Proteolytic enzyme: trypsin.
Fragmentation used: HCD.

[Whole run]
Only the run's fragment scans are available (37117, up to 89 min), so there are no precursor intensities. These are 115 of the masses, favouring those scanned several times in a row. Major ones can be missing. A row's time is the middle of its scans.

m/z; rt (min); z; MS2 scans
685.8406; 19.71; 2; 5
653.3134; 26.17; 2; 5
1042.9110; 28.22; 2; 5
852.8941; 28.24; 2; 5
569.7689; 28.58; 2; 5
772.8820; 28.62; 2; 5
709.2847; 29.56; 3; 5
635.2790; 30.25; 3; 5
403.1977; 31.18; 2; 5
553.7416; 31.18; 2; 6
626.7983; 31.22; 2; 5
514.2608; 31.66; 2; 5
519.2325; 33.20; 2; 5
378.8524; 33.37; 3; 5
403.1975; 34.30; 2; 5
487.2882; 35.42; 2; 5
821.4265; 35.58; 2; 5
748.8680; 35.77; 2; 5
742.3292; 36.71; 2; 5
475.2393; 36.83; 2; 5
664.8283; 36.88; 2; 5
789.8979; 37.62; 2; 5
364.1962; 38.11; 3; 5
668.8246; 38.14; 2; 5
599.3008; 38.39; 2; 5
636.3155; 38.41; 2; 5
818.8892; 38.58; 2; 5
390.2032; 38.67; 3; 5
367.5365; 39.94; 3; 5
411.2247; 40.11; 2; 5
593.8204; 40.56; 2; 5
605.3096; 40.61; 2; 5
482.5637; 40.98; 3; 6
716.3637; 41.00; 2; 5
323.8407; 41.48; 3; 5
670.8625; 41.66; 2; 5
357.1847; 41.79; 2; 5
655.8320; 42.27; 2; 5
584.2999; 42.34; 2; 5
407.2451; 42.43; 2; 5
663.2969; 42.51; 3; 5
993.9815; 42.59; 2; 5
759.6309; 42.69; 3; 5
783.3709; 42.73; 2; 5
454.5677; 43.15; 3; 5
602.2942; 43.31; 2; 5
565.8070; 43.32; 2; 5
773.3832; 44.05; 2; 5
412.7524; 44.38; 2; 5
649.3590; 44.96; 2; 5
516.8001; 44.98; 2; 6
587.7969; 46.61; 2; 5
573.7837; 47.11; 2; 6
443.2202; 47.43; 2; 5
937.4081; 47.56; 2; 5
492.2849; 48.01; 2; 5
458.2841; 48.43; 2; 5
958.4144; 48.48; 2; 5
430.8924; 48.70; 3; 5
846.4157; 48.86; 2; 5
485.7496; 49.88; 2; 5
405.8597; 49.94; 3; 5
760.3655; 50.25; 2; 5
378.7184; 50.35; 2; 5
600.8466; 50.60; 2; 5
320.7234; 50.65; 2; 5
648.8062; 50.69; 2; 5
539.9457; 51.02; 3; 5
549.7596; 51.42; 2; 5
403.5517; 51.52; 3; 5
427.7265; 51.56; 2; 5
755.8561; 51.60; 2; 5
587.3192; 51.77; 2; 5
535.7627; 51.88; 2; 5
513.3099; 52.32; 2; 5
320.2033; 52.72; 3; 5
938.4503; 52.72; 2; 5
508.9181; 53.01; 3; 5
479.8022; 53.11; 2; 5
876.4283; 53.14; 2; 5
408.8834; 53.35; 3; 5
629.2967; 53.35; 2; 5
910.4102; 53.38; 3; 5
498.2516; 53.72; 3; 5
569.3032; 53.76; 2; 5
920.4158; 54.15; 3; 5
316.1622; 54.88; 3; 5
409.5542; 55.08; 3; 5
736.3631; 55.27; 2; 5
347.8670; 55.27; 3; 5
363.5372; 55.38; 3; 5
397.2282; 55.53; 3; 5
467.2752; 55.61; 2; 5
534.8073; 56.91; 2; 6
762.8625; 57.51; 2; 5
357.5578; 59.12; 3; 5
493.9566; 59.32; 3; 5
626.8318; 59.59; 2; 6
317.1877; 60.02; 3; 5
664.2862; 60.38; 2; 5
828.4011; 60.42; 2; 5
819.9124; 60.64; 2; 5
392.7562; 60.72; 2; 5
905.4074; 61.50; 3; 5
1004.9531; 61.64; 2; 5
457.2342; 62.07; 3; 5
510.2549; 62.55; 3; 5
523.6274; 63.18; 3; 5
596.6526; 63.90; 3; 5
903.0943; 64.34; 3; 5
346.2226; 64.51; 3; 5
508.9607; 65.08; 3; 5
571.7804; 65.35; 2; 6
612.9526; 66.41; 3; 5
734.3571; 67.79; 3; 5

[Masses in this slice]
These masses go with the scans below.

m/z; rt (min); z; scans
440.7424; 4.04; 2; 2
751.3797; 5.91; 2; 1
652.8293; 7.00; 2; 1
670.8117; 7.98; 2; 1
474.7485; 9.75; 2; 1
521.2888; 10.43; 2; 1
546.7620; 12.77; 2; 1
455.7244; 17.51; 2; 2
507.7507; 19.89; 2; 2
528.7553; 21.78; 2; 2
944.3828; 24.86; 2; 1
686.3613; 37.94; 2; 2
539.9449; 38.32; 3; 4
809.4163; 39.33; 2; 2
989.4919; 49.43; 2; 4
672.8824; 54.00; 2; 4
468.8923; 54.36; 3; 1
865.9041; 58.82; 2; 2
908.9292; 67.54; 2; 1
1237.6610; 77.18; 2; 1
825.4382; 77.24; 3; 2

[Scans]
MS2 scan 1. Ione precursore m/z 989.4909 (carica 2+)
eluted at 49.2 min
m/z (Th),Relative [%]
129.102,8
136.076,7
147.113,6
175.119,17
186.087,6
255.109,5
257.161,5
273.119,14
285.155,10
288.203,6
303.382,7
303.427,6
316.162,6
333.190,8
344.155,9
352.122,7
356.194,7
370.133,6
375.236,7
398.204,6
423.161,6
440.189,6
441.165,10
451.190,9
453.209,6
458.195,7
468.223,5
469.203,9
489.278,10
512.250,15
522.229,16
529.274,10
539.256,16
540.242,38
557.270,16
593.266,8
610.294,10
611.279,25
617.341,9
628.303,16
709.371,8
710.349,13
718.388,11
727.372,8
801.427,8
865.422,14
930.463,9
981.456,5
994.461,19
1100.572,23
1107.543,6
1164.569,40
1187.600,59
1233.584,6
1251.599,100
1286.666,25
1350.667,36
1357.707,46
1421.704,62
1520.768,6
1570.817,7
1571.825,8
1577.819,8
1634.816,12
Marked peaks: y1 at 175.119, int. NA at 186.087, b3-18 at 255.109, b3 at 273.119, int. AGGV at 285.155, y2 at 288.203, a4 at 316.162, b4 at 344.155, y3 at 375.236, b6-18 at 440.189, b6 at 458.195, y4 at 489.278, a7 at 529.274, b7-18 at 539.256, b7-17 at 540.242, b7 at 557.270, b8-18 at 610.294, b8-17 at 611.279, y5 at 617.341, b8 at 628.303, b9-18 at 709.371, b9-17 at 710.349, y6 at 718.388, b9 at 727.372, y7 at 865.422, y8-64 at 930.463, y8 at 994.461, y10-64 at 1100.572, y9 at 1107.543, y10 at 1164.569, y11-64 at 1187.600, y11-18 at 1233.584, y11 at 1251.599, y12-64 at 1286.666, y12 at 1350.667, y13-64 at 1357.707, y13 at 1421.704, y14 at 1520.768, y16-64 at 1570.817, y16-64 isotope at 1571.825, y16 at 1634.816
Leading candidate: ASNAGGVAVSGLEM[+15.9949]TQNSLR, 0.99

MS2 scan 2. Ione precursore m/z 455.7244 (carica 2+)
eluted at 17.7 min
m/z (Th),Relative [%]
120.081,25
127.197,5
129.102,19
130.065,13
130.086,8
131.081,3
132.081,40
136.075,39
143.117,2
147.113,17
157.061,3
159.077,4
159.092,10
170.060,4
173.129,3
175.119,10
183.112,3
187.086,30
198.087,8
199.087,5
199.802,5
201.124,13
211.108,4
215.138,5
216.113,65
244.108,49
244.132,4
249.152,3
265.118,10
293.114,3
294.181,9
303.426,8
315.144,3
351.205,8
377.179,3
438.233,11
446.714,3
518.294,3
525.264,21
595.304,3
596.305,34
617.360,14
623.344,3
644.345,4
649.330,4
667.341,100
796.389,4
Marked peaks: F immonium at 120.081, y1-18 at 129.102, y1-17 at 130.086, int. AS-28 at 131.081, y1 at 147.113, int. AS at 159.077, W immonium at 159.092, y4-17^2 at 211.108, a2 at 216.113, b2 at 244.108, y2 at 294.181, b3 at 315.144, y3 at 351.205, y4 at 438.233, p-18^2 at 446.714, y5 at 525.264, y6 at 596.305, y7-18 at 649.330, y7 at 667.341
Leading candidate: GWAASSGFK, 0.99

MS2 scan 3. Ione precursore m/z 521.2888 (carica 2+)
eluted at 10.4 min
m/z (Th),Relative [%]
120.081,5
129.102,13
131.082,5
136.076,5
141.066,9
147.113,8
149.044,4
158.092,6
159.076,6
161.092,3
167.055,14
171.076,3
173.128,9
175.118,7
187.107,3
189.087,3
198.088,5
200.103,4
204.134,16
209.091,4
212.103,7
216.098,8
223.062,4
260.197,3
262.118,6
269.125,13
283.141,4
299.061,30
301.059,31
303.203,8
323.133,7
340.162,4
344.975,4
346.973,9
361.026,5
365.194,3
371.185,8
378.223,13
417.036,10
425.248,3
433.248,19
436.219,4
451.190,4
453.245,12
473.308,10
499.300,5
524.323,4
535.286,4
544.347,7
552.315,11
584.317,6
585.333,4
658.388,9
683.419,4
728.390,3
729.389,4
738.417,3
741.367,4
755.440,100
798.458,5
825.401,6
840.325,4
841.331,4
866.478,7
Marked peaks: y1-18 at 129.102, a2 at 131.082, b2-18 at 141.066, y1 at 147.113, b2 at 159.076, y2-17 at 187.107, y2 at 204.134, b3-18 at 269.125, int. PNA at 283.141, y3 at 303.203, int. QPN at 340.162, y8^2 at 378.223, int. PNAGL at 453.245, y5 at 473.308, y6 at 544.347, int. PNAGLV at 552.315, y7 at 658.388, y8-17 at 738.417, y8 at 755.440, y9-17 at 866.478
Leading candidate: ASQPNAGLVGK, 0.99

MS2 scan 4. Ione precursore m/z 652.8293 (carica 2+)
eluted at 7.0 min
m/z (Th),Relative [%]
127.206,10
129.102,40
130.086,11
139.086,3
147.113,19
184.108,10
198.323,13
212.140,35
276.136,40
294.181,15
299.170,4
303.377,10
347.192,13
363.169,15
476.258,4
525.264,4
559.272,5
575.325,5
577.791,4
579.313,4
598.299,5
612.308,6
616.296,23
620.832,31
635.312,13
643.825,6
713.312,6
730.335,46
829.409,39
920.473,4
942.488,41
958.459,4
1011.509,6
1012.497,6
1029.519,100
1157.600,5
Marked peaks: y1-18 at 129.102, y1-17 at 130.086, y1 at 147.113, b2-64 at 212.140, b2 at 276.136, b3-64 at 299.170, y3 at 347.192, b3 at 363.169, b4 at 476.258, y5 at 559.272, b5 at 575.325, y11^2 at 579.313, y6 at 616.296, p-64^2 at 620.832, p-18^2 at 643.825, y7-17 at 713.312, y7 at 730.335, y8 at 829.409, y9 at 942.488, b9 at 958.459, b10-18 at 1011.509, b10-17 at 1012.497, b10 at 1029.519, y11 at 1157.600
Leading candidate: M[+15.9949]KSLVNGPDAEK, 0.99

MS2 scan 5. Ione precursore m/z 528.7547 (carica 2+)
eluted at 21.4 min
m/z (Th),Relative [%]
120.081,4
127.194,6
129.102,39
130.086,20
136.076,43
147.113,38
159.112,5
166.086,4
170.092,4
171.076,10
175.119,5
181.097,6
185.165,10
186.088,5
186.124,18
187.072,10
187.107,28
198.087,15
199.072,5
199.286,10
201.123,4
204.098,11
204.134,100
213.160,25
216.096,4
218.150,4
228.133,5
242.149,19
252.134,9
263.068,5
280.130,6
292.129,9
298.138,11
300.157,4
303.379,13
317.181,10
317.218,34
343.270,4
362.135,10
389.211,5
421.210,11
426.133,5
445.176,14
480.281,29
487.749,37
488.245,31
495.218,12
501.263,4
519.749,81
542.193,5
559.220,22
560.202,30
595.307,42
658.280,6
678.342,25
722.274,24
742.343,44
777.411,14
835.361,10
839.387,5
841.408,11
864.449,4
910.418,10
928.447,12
Marked peaks: y1-18 at 129.102, y1-17 at 130.086, Y immonium at 136.076, y1 at 147.113, y2-18 at 186.124, y2-17 at 187.107, b2-18 at 198.087, b2-17 at 199.072, y2 at 204.134, b2 at 216.096, int. M[+15.9949]D at 263.068, b3-17 at 298.138, y3 at 317.218, int. VM[+15.9949]D at 362.135, y7-64^2 at 389.211, y7^2 at 421.210, int. M[+15.9949]DY at 426.133, b4-17 at 445.176, y4 at 480.281, p-18^2 at 519.749, b5-18 at 559.220, b5-17 at 560.202, y5 at 595.307, y6-64 at 678.342, b6-18 at 722.274, y6 at 742.343, y7-64 at 777.411, b7-18 at 835.361, y7 at 841.408, y8-64 at 864.449, y8 at 928.447
Leading candidate: QSVM[+15.9949]DYLGK, 0.99

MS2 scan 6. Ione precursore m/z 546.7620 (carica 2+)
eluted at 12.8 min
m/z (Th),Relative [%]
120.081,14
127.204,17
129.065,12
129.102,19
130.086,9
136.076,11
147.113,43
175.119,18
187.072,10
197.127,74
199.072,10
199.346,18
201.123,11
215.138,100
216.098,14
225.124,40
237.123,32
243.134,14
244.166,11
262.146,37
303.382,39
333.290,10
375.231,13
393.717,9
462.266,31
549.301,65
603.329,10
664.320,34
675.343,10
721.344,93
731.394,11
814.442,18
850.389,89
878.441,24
Marked peaks: y1 at 175.119, int. EG at 187.072, int. SL at 201.123, a2 at 215.138, b2-18 at 225.124, b2 at 243.134, y3 at 375.231, y4 at 462.266, y5 at 549.301, y6 at 664.320, y7 at 721.344, y8 at 850.389
Leading candidate: ELEGDSSLSR, 0.99

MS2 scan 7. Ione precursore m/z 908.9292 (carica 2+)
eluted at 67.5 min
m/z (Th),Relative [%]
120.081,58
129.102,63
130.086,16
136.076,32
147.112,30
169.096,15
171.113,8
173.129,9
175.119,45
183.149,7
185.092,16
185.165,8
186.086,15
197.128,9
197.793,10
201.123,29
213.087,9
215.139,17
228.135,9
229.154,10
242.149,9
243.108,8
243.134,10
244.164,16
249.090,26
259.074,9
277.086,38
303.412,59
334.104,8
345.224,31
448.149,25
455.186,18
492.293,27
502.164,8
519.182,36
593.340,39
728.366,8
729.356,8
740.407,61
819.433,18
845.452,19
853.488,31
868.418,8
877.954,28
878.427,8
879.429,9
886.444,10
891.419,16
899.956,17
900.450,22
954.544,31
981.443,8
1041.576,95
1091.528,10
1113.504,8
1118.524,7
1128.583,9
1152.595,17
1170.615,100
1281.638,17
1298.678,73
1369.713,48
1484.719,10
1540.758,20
Marked peaks: F immonium at 120.081, int. AV at 171.113, y1 at 175.119, int. NA at 186.086, int. TL-18 at 197.128, b2-64 at 213.087, int. TL at 215.139, int. GNA at 243.108, a2 at 249.090, b2-18 at 259.074, b2 at 277.086, b3 at 334.104, y3 at 345.224, b4 at 448.149, b5-64 at 455.186, y4 at 492.293, b5-17 at 502.164, b5 at 519.182, y5 at 593.340, y6 at 740.407, y7 at 853.488, y8 at 954.544, y9 at 1041.576, y10-18 at 1152.595, y10 at 1170.615, y11-17 at 1281.638, y11 at 1298.678, y12 at 1369.713, y14 at 1540.758
Leading candidate: M[+15.9949]EGNAQESTLFTFAVR, 0.99

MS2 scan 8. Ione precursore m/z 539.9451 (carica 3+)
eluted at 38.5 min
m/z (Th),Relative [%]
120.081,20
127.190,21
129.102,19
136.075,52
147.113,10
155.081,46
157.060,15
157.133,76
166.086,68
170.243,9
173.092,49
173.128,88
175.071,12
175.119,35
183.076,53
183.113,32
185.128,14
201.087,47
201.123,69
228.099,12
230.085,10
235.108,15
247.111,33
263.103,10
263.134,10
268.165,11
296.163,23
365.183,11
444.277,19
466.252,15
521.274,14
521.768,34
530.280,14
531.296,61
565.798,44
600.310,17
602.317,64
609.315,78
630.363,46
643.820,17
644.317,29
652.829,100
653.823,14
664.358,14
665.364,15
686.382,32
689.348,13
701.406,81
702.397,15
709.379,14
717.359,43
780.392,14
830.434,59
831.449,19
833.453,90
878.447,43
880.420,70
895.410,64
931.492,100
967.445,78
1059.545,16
Marked peaks: int. SS-18 at 157.060, int. AL-28 at 157.133, a2 at 173.092, int. LS-28 at 173.128, int. SS at 175.071, y1 at 175.119, b2-18 at 183.076, int. LS-18 at 183.113, int. AL at 185.128, b2 at 201.087, int. LS at 201.123, b3-18 at 296.163, y8^2 at 466.252, y9-18^2 at 521.274, y9-17^2 at 521.768, y9^2 at 530.280, y4 at 531.296, y10^2 at 565.798, y11-18^2 at 600.310, y11^2 at 609.315, y5 at 630.363, y12-18^2 at 643.820, y12-17^2 at 644.317, y12^2 at 652.829, y6 at 701.406, y13^2 at 709.379, y7 at 830.434, y8 at 931.492, y9 at 1059.545
Leading candidate: EALSSAQTEAVNNKR, 0.99

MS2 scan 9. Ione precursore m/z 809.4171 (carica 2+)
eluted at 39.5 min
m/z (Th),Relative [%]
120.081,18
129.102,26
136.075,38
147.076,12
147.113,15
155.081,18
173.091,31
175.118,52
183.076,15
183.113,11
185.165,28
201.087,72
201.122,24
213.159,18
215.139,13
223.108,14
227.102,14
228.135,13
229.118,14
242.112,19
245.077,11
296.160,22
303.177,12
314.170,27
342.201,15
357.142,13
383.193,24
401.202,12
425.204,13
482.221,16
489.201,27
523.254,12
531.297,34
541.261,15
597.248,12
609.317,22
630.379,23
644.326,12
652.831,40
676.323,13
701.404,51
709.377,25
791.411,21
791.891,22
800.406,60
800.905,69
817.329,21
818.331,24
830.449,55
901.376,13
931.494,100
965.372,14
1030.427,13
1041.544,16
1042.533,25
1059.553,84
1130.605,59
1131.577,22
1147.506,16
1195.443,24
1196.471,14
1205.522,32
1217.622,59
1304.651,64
The same neutral mass as scan 8, at another charge. The peaks in common include scan 8's y4, y6, y7, y8, y9, y11^2, y12^2 and y13^2.
Marked peaks: a2 at 173.091, y1 at 175.118, b2-18 at 183.076, int. LS-18 at 183.113, b2 at 201.087, int. LS at 201.122, b3-18 at 296.160, b3 at 314.170, b4-18 at 383.193, b4 at 401.202, y4 at 531.297, b6-18 at 541.261, y11^2 at 609.317, y12-17^2 at 644.326, y12^2 at 652.831, y6 at 701.404, y13^2 at 709.377, p-18^2 at 800.406, p-17^2 at 800.905, y7 at 830.449, y8 at 931.494, y9-18 at 1041.544, y9-17 at 1042.533, y9 at 1059.553, y11 at 1217.622, y12 at 1304.651
Leading candidate: EALSSAQTEAVNNKR, 0.99

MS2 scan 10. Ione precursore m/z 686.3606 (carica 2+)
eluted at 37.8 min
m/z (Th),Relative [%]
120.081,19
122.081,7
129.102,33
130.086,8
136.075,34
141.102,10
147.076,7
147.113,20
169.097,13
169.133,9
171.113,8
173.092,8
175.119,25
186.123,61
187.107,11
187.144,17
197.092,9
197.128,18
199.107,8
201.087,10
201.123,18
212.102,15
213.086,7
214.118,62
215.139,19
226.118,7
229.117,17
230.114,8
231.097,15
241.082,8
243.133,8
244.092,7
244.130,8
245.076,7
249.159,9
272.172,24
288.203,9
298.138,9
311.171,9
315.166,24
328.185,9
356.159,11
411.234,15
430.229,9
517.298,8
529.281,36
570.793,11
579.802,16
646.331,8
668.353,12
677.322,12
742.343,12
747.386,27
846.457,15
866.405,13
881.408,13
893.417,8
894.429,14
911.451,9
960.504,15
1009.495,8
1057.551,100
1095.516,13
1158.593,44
Marked peaks: y1-18 at 129.102, y1-17 at 130.086, y1 at 147.113, int. TP-28 at 171.113, a2 at 186.123, b2-17 at 197.092, int. TP at 199.107, int. VT at 201.123, int. PN at 212.102, int. TE-18 at 213.086, b2 at 214.118, int. TE at 231.097, b3-17 at 298.138, int. PNV at 311.171, b3 at 315.166, y4 at 517.298, y9^2 at 529.281, y10-18^2 at 570.793, y10^2 at 579.802, y6 at 747.386, y7 at 846.457, y8 at 960.504, y9 at 1057.551, y10 at 1158.593
Leading candidate: NVTPNVTEEQLK, 0.99

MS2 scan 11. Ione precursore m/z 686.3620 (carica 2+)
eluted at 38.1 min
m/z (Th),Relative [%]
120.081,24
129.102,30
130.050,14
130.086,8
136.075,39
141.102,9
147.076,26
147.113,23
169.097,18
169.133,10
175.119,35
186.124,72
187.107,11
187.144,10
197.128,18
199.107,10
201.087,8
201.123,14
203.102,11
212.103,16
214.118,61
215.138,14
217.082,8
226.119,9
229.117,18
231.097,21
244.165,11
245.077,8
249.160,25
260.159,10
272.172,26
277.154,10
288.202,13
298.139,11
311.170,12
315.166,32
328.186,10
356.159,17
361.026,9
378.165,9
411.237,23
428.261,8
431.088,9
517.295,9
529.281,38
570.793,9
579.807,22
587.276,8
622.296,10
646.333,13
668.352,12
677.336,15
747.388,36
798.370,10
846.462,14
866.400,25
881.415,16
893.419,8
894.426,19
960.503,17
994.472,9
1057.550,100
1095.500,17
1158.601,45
Same precursor as scan 10 and at about the same time. Recurring here: that scan's y4, y6, y7, y8, y9, y9^2, y10 and y10^2.
Marked peaks: y1-18 at 129.102, y1-17 at 130.086, y1 at 147.113, a2 at 186.124, int. TP at 199.107, int. VT at 201.123, int. TE-28 at 203.102, int. PN at 212.103, b2 at 214.118, int. TE at 231.097, b3-17 at 298.139, int. PNV at 311.170, b3 at 315.166, y4 at 517.295, y9^2 at 529.281, y10-18^2 at 570.793, y10^2 at 579.807, y5 at 646.333, y6 at 747.388, y7 at 846.462, y8 at 960.503, y9 at 1057.550, b10-17 at 1095.500, y10 at 1158.601
Leading candidate: NVTPNVTEEQLK, 0.99

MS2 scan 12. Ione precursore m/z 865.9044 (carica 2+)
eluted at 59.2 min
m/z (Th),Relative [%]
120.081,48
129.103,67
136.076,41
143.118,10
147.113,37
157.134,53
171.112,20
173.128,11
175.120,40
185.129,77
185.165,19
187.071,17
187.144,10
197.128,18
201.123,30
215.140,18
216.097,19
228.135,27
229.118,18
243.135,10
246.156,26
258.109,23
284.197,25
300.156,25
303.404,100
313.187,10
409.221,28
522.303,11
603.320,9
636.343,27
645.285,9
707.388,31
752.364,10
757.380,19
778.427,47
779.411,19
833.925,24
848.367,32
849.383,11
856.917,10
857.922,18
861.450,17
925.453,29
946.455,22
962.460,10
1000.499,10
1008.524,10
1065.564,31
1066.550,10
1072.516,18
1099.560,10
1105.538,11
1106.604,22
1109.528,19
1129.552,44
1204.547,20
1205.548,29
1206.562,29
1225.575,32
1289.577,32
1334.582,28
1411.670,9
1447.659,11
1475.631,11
Marked peaks: F immonium at 120.081, Y immonium at 136.076, a2 at 157.134, y1 at 175.120, b2 at 185.129, y2 at 246.156, int. AGE at 258.109, b4 at 313.187, y3 at 409.221, y4 at 522.303, y5 at 636.343, y11^2 at 645.285, y6 at 707.388, y7 at 778.427, y8 at 925.453, y9-64 at 1008.524, y9 at 1072.516, y10 at 1129.552, y11-64 at 1225.575, y11 at 1289.577, y13 at 1475.631
Leading candidate: ALAGEC[+57.0215]GFM[+15.9949]AANLYAR, 0.99

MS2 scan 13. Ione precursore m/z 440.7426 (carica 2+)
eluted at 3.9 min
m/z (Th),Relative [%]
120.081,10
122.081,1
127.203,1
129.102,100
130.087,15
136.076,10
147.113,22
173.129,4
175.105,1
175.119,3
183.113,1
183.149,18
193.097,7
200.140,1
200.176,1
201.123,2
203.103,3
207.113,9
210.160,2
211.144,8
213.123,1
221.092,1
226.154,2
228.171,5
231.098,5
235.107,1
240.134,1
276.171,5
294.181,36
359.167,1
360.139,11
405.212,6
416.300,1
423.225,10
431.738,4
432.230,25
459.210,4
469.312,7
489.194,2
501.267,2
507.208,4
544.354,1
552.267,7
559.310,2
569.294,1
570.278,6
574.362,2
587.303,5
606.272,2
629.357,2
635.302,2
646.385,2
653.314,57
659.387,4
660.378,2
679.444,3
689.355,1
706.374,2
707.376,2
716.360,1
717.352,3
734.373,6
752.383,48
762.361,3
Marked peaks: F immonium at 120.081, y1-18 at 129.102, y1-17 at 130.087, y1 at 147.113, y2-18 at 276.171, y2 at 294.181, y3-18 at 405.212, y3 at 423.225, p-18^2 at 431.738, p-17^2 at 432.230, int. SLEE at 459.210, y4 at 552.267, a5 at 559.310, b5-18 at 569.294, b5-17 at 570.278, b5 at 587.303, a6 at 706.374, b6-18 at 716.360, b6-17 at 717.352, b6 at 734.373, y6 at 752.383
Leading candidate: KSLEEFK, 0.99

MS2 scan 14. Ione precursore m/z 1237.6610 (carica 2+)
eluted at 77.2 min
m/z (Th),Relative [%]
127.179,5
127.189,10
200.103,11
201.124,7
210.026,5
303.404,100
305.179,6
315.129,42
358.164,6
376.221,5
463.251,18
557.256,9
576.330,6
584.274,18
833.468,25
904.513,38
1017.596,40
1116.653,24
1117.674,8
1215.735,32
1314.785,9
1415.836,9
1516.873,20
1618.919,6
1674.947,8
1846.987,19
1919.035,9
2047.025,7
Marked peaks: b2 at 200.103, y2-17 at 201.124, y3 at 305.179, b3 at 315.129, y4 at 376.221, y5 at 463.251, b5 at 557.256, y6 at 576.330, y9 at 833.468, y10 at 904.513, y11 at 1017.596, y12 at 1116.653, y13 at 1215.735, y14 at 1314.785, y15 at 1415.836, y16 at 1516.873, y18 at 1674.947, y20 at 1846.987
Leading candidate: AQDIEAGDGTTTVVVIAGSLLSASAK, 0.99

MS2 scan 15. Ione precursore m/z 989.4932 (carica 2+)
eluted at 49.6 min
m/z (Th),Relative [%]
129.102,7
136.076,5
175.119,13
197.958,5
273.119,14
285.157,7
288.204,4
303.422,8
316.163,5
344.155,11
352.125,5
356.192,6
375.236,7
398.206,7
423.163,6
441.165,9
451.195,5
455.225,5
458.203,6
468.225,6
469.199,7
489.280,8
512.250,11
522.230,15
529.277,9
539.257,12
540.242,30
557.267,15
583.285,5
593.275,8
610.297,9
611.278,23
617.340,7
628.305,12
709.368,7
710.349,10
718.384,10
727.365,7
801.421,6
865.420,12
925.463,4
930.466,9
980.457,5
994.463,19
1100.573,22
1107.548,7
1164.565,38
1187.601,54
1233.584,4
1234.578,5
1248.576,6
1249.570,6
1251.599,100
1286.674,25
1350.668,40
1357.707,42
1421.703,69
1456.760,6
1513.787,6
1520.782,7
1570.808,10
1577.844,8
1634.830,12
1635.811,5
Same precursor as scan 1 and at about the same time. The peaks in common include scan 1's y8, y9, y10, y11, y12, y13, y14 and y16.
Marked peaks: y1 at 175.119, b3 at 273.119, int. AGGV at 285.157, y2 at 288.204, a4 at 316.163, b4 at 344.155, y3 at 375.236, b6 at 458.203, y4 at 489.280, a7 at 529.277, b7-18 at 539.257, b7-17 at 540.242, b7 at 557.267, b8-18 at 610.297, b8-17 at 611.278, y5 at 617.340, b8 at 628.305, b9-18 at 709.368, b9-17 at 710.349, y6 at 718.384, y7-64 at 801.421, y7 at 865.420, y8-64 at 930.466, y8 at 994.463, y10-64 at 1100.573, y9 at 1107.548, y10 at 1164.565, y11-64 at 1187.601, y11-18 at 1233.584, y11-17 at 1234.578, y11 at 1251.599, y12-64 at 1286.674, y12 at 1350.668, y13-64 at 1357.707, y13 at 1421.703, y14 at 1520.782, y16 at 1634.830
Leading candidate: ASNAGGVAVSGLEM[+15.9949]TQNSLR, 0.99

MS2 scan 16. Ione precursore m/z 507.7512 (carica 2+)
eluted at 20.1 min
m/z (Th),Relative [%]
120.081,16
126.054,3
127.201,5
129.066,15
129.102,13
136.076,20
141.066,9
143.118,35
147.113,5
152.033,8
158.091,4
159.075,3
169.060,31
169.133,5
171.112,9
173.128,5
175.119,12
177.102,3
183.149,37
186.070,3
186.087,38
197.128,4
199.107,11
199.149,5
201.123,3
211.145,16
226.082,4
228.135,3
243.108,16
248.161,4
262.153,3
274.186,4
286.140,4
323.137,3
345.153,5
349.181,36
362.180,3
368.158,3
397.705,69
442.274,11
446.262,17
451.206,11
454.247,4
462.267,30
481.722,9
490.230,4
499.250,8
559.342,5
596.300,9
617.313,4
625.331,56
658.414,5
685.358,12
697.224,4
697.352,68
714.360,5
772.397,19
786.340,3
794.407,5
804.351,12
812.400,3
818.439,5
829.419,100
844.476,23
Marked peaks: F immonium at 120.081, Y immonium at 136.076, a2 at 158.091, b2-17 at 169.060, int. LS-28 at 173.128, y1 at 175.119, b2 at 186.087, int. LS at 201.123, b3-17 at 226.082, b3 at 243.108, y2 at 262.153, y3 at 349.181, int. GFY at 368.158, y4 at 462.267, y5 at 625.331, y6 at 772.397, y7-17 at 812.400, y7 at 829.419
Leading candidate: GQGFYLSSR, 0.99

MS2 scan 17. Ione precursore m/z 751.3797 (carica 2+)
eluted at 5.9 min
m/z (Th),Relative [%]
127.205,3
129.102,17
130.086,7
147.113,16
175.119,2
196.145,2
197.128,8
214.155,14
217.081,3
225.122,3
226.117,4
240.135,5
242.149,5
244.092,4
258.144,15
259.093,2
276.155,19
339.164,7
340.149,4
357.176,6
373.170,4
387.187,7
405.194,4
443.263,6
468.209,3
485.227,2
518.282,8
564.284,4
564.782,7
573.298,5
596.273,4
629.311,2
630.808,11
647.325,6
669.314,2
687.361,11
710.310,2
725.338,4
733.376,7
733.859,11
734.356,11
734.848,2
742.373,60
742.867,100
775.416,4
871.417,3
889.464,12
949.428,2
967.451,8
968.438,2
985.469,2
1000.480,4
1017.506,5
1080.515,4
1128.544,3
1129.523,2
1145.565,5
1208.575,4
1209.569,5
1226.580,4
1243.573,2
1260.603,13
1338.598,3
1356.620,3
Marked peaks: y1-18 at 129.102, y1-17 at 130.086, y1 at 147.113, a2 at 214.155, b2-17 at 225.122, b2 at 242.149, int. DQ at 244.092, y2-18 at 258.144, int. EE at 259.093, y2 at 276.155, b3-18 at 339.164, b3-17 at 340.149, b3 at 357.176, y3-18 at 387.187, y3 at 405.194, b4-17 at 468.209, b4 at 485.227, y4 at 518.282, y9-18^2 at 564.284, y9-17^2 at 564.782, y9^2 at 573.298, b5-17 at 596.273, y5-18 at 629.311, y10^2 at 630.808, y5 at 647.325, b11-18^2 at 669.314, y11^2 at 687.361, b6-17 at 710.310, p-18^2 at 742.373, p-17^2 at 742.867, y6 at 775.416, y7 at 889.464, b8-17 at 967.451, y8-17 at 1000.480, y8 at 1017.506, b9-17 at 1080.515, y9-17 at 1128.544, y9 at 1145.565, b10-18 at 1208.575, b10-17 at 1209.569, b10 at 1226.580, y10-17 at 1243.573, y10 at 1260.603, b11-17 at 1338.598
Leading candidate: QLDQQNKELEEK, 0.99

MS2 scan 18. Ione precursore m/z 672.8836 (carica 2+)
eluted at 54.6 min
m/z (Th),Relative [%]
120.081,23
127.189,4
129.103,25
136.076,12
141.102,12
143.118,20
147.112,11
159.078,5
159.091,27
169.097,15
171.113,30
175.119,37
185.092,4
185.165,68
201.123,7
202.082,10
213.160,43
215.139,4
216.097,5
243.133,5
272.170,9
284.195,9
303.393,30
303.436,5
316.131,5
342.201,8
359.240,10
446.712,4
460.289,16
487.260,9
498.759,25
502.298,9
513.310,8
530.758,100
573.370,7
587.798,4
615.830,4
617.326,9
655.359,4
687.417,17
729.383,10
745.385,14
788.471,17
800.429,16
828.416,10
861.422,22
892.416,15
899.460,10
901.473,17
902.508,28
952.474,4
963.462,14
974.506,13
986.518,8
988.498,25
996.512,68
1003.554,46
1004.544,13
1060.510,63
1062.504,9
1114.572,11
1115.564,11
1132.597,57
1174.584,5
Marked peaks: y1 at 175.119, a2 at 185.165, b2 at 213.160, b3 at 342.201, y3 at 359.240, y4 at 460.289, y5 at 573.370, y6 at 687.417, y7 at 788.471, y8 at 902.508, b9 at 986.518, y9 at 1003.554, y10-17 at 1115.564, y10 at 1132.597
Leading candidate: VLETNTNLTALR, 0.90

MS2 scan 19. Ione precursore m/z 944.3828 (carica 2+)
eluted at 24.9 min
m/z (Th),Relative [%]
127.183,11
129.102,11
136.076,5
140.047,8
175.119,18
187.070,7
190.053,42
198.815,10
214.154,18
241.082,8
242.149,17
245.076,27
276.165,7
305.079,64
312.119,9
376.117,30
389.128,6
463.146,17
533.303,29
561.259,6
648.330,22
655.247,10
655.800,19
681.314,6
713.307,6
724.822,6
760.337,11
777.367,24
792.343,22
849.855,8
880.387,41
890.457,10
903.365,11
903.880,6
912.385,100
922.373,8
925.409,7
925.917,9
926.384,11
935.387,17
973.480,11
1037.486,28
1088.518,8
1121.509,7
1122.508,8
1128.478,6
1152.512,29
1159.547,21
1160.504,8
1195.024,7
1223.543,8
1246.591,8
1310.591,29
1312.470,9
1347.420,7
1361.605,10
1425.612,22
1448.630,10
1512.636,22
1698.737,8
Marked peaks: y1 at 175.119, int. DA at 187.070, b1 at 190.053, b2-64 at 241.082, int. ED at 245.076, y2 at 276.165, b2 at 305.079, b3-64 at 312.119, b3 at 376.117, int. DASD at 389.128, b4 at 463.146, y4 at 533.303, y5 at 648.330, y11^2 at 655.800, y12-64^2 at 681.314, y12^2 at 713.307, y6-17 at 760.337, y6 at 777.367, y14^2 at 792.343, y15^2 at 849.855, y7 at 890.457, p-64^2 at 912.385, p-18^2 at 935.387, y8 at 1037.486, y9-64 at 1088.518, y9 at 1152.512, y10 at 1223.543, y11-64 at 1246.591, y11 at 1310.591, y12-64 at 1361.605, y12 at 1425.612, y13 at 1512.636, y15 at 1698.737
Leading candidate: [+42.0106]-M[+15.9949]DASDSADM[+15.9949]LEDEKTR, 0.99

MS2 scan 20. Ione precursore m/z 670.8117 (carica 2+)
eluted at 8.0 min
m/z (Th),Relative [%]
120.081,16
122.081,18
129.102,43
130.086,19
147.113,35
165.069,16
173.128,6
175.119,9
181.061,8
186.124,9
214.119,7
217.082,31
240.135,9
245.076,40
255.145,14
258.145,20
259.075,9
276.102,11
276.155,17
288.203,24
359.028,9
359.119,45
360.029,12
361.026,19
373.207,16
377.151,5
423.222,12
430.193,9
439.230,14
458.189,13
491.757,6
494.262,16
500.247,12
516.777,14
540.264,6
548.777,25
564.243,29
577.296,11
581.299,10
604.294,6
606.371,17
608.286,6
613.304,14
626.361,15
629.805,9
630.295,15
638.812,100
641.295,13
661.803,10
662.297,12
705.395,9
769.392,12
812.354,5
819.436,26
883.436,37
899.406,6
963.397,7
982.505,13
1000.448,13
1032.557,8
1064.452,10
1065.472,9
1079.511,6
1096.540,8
Marked peaks: F immonium at 120.081, y1-18 at 129.102, y1-17 at 130.086, y1 at 147.113, int. NV-28 at 186.124, int. NV at 214.119, a2 at 217.082, b2 at 245.076, y2-18 at 258.145, y2 at 276.155, b3 at 359.119, y3 at 423.222, a4 at 430.193, b4 at 458.189, y8^2 at 491.757, y4 at 494.262, y9-64^2 at 516.777, y9-17^2 at 540.264, y9^2 at 548.777, y5-64 at 577.296, y10-64^2 at 581.299, y10-18^2 at 604.294, y10^2 at 613.304, p-64^2 at 638.812, y5 at 641.295, p-18^2 at 661.803, p-17^2 at 662.297, y6-64 at 705.395, y6 at 769.392, y7-64 at 819.436, y7 at 883.436, y8 at 982.505, b9 at 1065.472, y9-17 at 1079.511, y9 at 1096.540
Leading candidate: DENVNKM[+15.9949]AFEK, 0.99

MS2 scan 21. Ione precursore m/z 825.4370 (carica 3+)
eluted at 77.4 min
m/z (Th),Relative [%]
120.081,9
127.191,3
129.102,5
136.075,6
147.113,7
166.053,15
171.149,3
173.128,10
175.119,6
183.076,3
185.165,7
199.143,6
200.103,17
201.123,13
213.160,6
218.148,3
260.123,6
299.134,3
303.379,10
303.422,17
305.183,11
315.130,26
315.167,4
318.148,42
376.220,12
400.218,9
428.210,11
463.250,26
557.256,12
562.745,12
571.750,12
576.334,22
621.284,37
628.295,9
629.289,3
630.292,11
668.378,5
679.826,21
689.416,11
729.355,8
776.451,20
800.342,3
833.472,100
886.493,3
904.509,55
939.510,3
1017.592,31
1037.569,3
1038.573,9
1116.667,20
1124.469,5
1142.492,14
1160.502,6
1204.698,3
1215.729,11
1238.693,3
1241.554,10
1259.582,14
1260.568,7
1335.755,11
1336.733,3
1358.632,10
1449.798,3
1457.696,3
Same neutral mass as scan 14, at another charge and at about the same time. Shared peaks include that scan's y4, y5, y6, y9, y10, y11, y12 and y13.
Marked peaks: y1-18 at 129.102, y1 at 147.113, int. VV-28 at 171.149, b2-17 at 183.076, int. VI-28 at 185.165, int. VV at 199.143, b2 at 200.103, y2-17 at 201.123, int. VI at 213.160, y2 at 218.148, int. GTT at 260.123, y3 at 305.183, b3 at 315.130, y4 at 376.220, a4 at 400.218, b4 at 428.210, y5 at 463.250, b5 at 557.256, y6 at 576.334, b6 at 628.295, y7 at 689.416, y8 at 776.451, b8 at 800.342, y9 at 833.472, y10-18 at 886.493, y10 at 904.509, y11 at 1017.592, y12 at 1116.667, b12-18 at 1142.492, b12 at 1160.502, y13 at 1215.729, b13-18 at 1241.554, b13 at 1259.582, b14 at 1358.632, b15 at 1457.696
Leading candidate: AQDIEAGDGTTTVVVIAGSLLSASAK, 0.99

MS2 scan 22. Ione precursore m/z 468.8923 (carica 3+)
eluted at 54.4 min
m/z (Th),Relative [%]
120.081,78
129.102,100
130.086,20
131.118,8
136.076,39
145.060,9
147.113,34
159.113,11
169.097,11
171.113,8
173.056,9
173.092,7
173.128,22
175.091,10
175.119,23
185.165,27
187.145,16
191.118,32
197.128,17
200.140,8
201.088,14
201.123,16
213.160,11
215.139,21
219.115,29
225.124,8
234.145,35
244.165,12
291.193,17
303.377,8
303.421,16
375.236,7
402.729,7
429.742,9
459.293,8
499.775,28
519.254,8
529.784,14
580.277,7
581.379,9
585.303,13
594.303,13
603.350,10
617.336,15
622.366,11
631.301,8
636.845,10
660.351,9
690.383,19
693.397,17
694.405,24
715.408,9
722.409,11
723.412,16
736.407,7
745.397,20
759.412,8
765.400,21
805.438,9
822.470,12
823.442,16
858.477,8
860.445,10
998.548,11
Marked peaks: y1-18 at 129.102, y1-17 at 130.086, a2 at 145.060, y1 at 147.113, b2 at 173.056, y3^2 at 175.091, y2 at 234.145, y8^2 at 499.775, y5-17 at 585.303, y6 at 715.408, y8 at 998.548
Leading candidate: DGSM[+15.9949]PWLRPDSK, 0.99

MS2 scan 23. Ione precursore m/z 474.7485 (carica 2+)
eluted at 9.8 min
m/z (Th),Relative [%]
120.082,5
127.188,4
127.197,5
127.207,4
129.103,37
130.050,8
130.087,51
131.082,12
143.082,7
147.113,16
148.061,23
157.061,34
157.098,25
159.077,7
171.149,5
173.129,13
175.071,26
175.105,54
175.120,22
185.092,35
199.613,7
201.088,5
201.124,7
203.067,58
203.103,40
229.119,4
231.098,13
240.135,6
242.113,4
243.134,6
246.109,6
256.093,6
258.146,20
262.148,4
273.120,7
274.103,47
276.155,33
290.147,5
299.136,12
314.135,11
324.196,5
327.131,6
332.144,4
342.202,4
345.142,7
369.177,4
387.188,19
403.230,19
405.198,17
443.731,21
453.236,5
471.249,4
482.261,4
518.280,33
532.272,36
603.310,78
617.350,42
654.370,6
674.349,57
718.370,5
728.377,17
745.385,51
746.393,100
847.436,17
Marked peaks: y1-18 at 129.103, y1-17 at 130.087, y1 at 147.113, a2 at 175.105, b2-18 at 185.092, int. EV-28 at 201.124, b2 at 203.103, int. EV at 229.119, int. TE at 231.098, int. LE at 243.134, y2-18 at 258.146, y2 at 276.155, b3-18 at 314.135, b3 at 332.144, int. EVL at 342.202, y3-18 at 387.188, y3 at 405.198, int. EVLE at 471.249, y4 at 518.280, y5 at 617.350, y6-18 at 728.377, y6 at 746.393, y7 at 847.436
Leading candidate: TTEVLEEK, 0.99

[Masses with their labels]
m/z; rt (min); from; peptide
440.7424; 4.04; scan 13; KSLEEFK
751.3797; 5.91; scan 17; QLDQQNKELEEK
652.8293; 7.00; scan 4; M[+15.9949]KSLVNGPDAEK
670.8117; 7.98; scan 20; DENVNKM[+15.9949]AFEK
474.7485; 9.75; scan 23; TTEVLEEK
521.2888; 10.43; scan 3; ASQPNAGLVGK
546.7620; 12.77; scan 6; ELEGDSSLSR
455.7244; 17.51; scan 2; GWAASSGFK
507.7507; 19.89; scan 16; GQGFYLSSR
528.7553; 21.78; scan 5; QSVM[+15.9949]DYLGK
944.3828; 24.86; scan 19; [+42.0106]-M[+15.9949]DASDSADM[+15.9949]LEDEKTR
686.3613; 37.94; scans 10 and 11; NVTPNVTEEQLK
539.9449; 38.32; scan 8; EALSSAQTEAVNNKR
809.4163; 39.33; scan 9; EALSSAQTEAVNNKR
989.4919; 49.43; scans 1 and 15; ASNAGGVAVSGLEM[+15.9949]TQNSLR
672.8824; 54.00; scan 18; VLETNTNLTALR
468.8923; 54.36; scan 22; DGSM[+15.9949]PWLRPDSK
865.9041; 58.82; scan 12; ALAGEC[+57.0215]GFM[+15.9949]AANLYAR
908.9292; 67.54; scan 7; M[+15.9949]EGNAQESTLFTFAVR
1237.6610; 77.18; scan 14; AQDIEAGDGTTTVVVIAGSLLSASAK
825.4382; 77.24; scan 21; AQDIEAGDGTTTVVVIAGSLLSASAK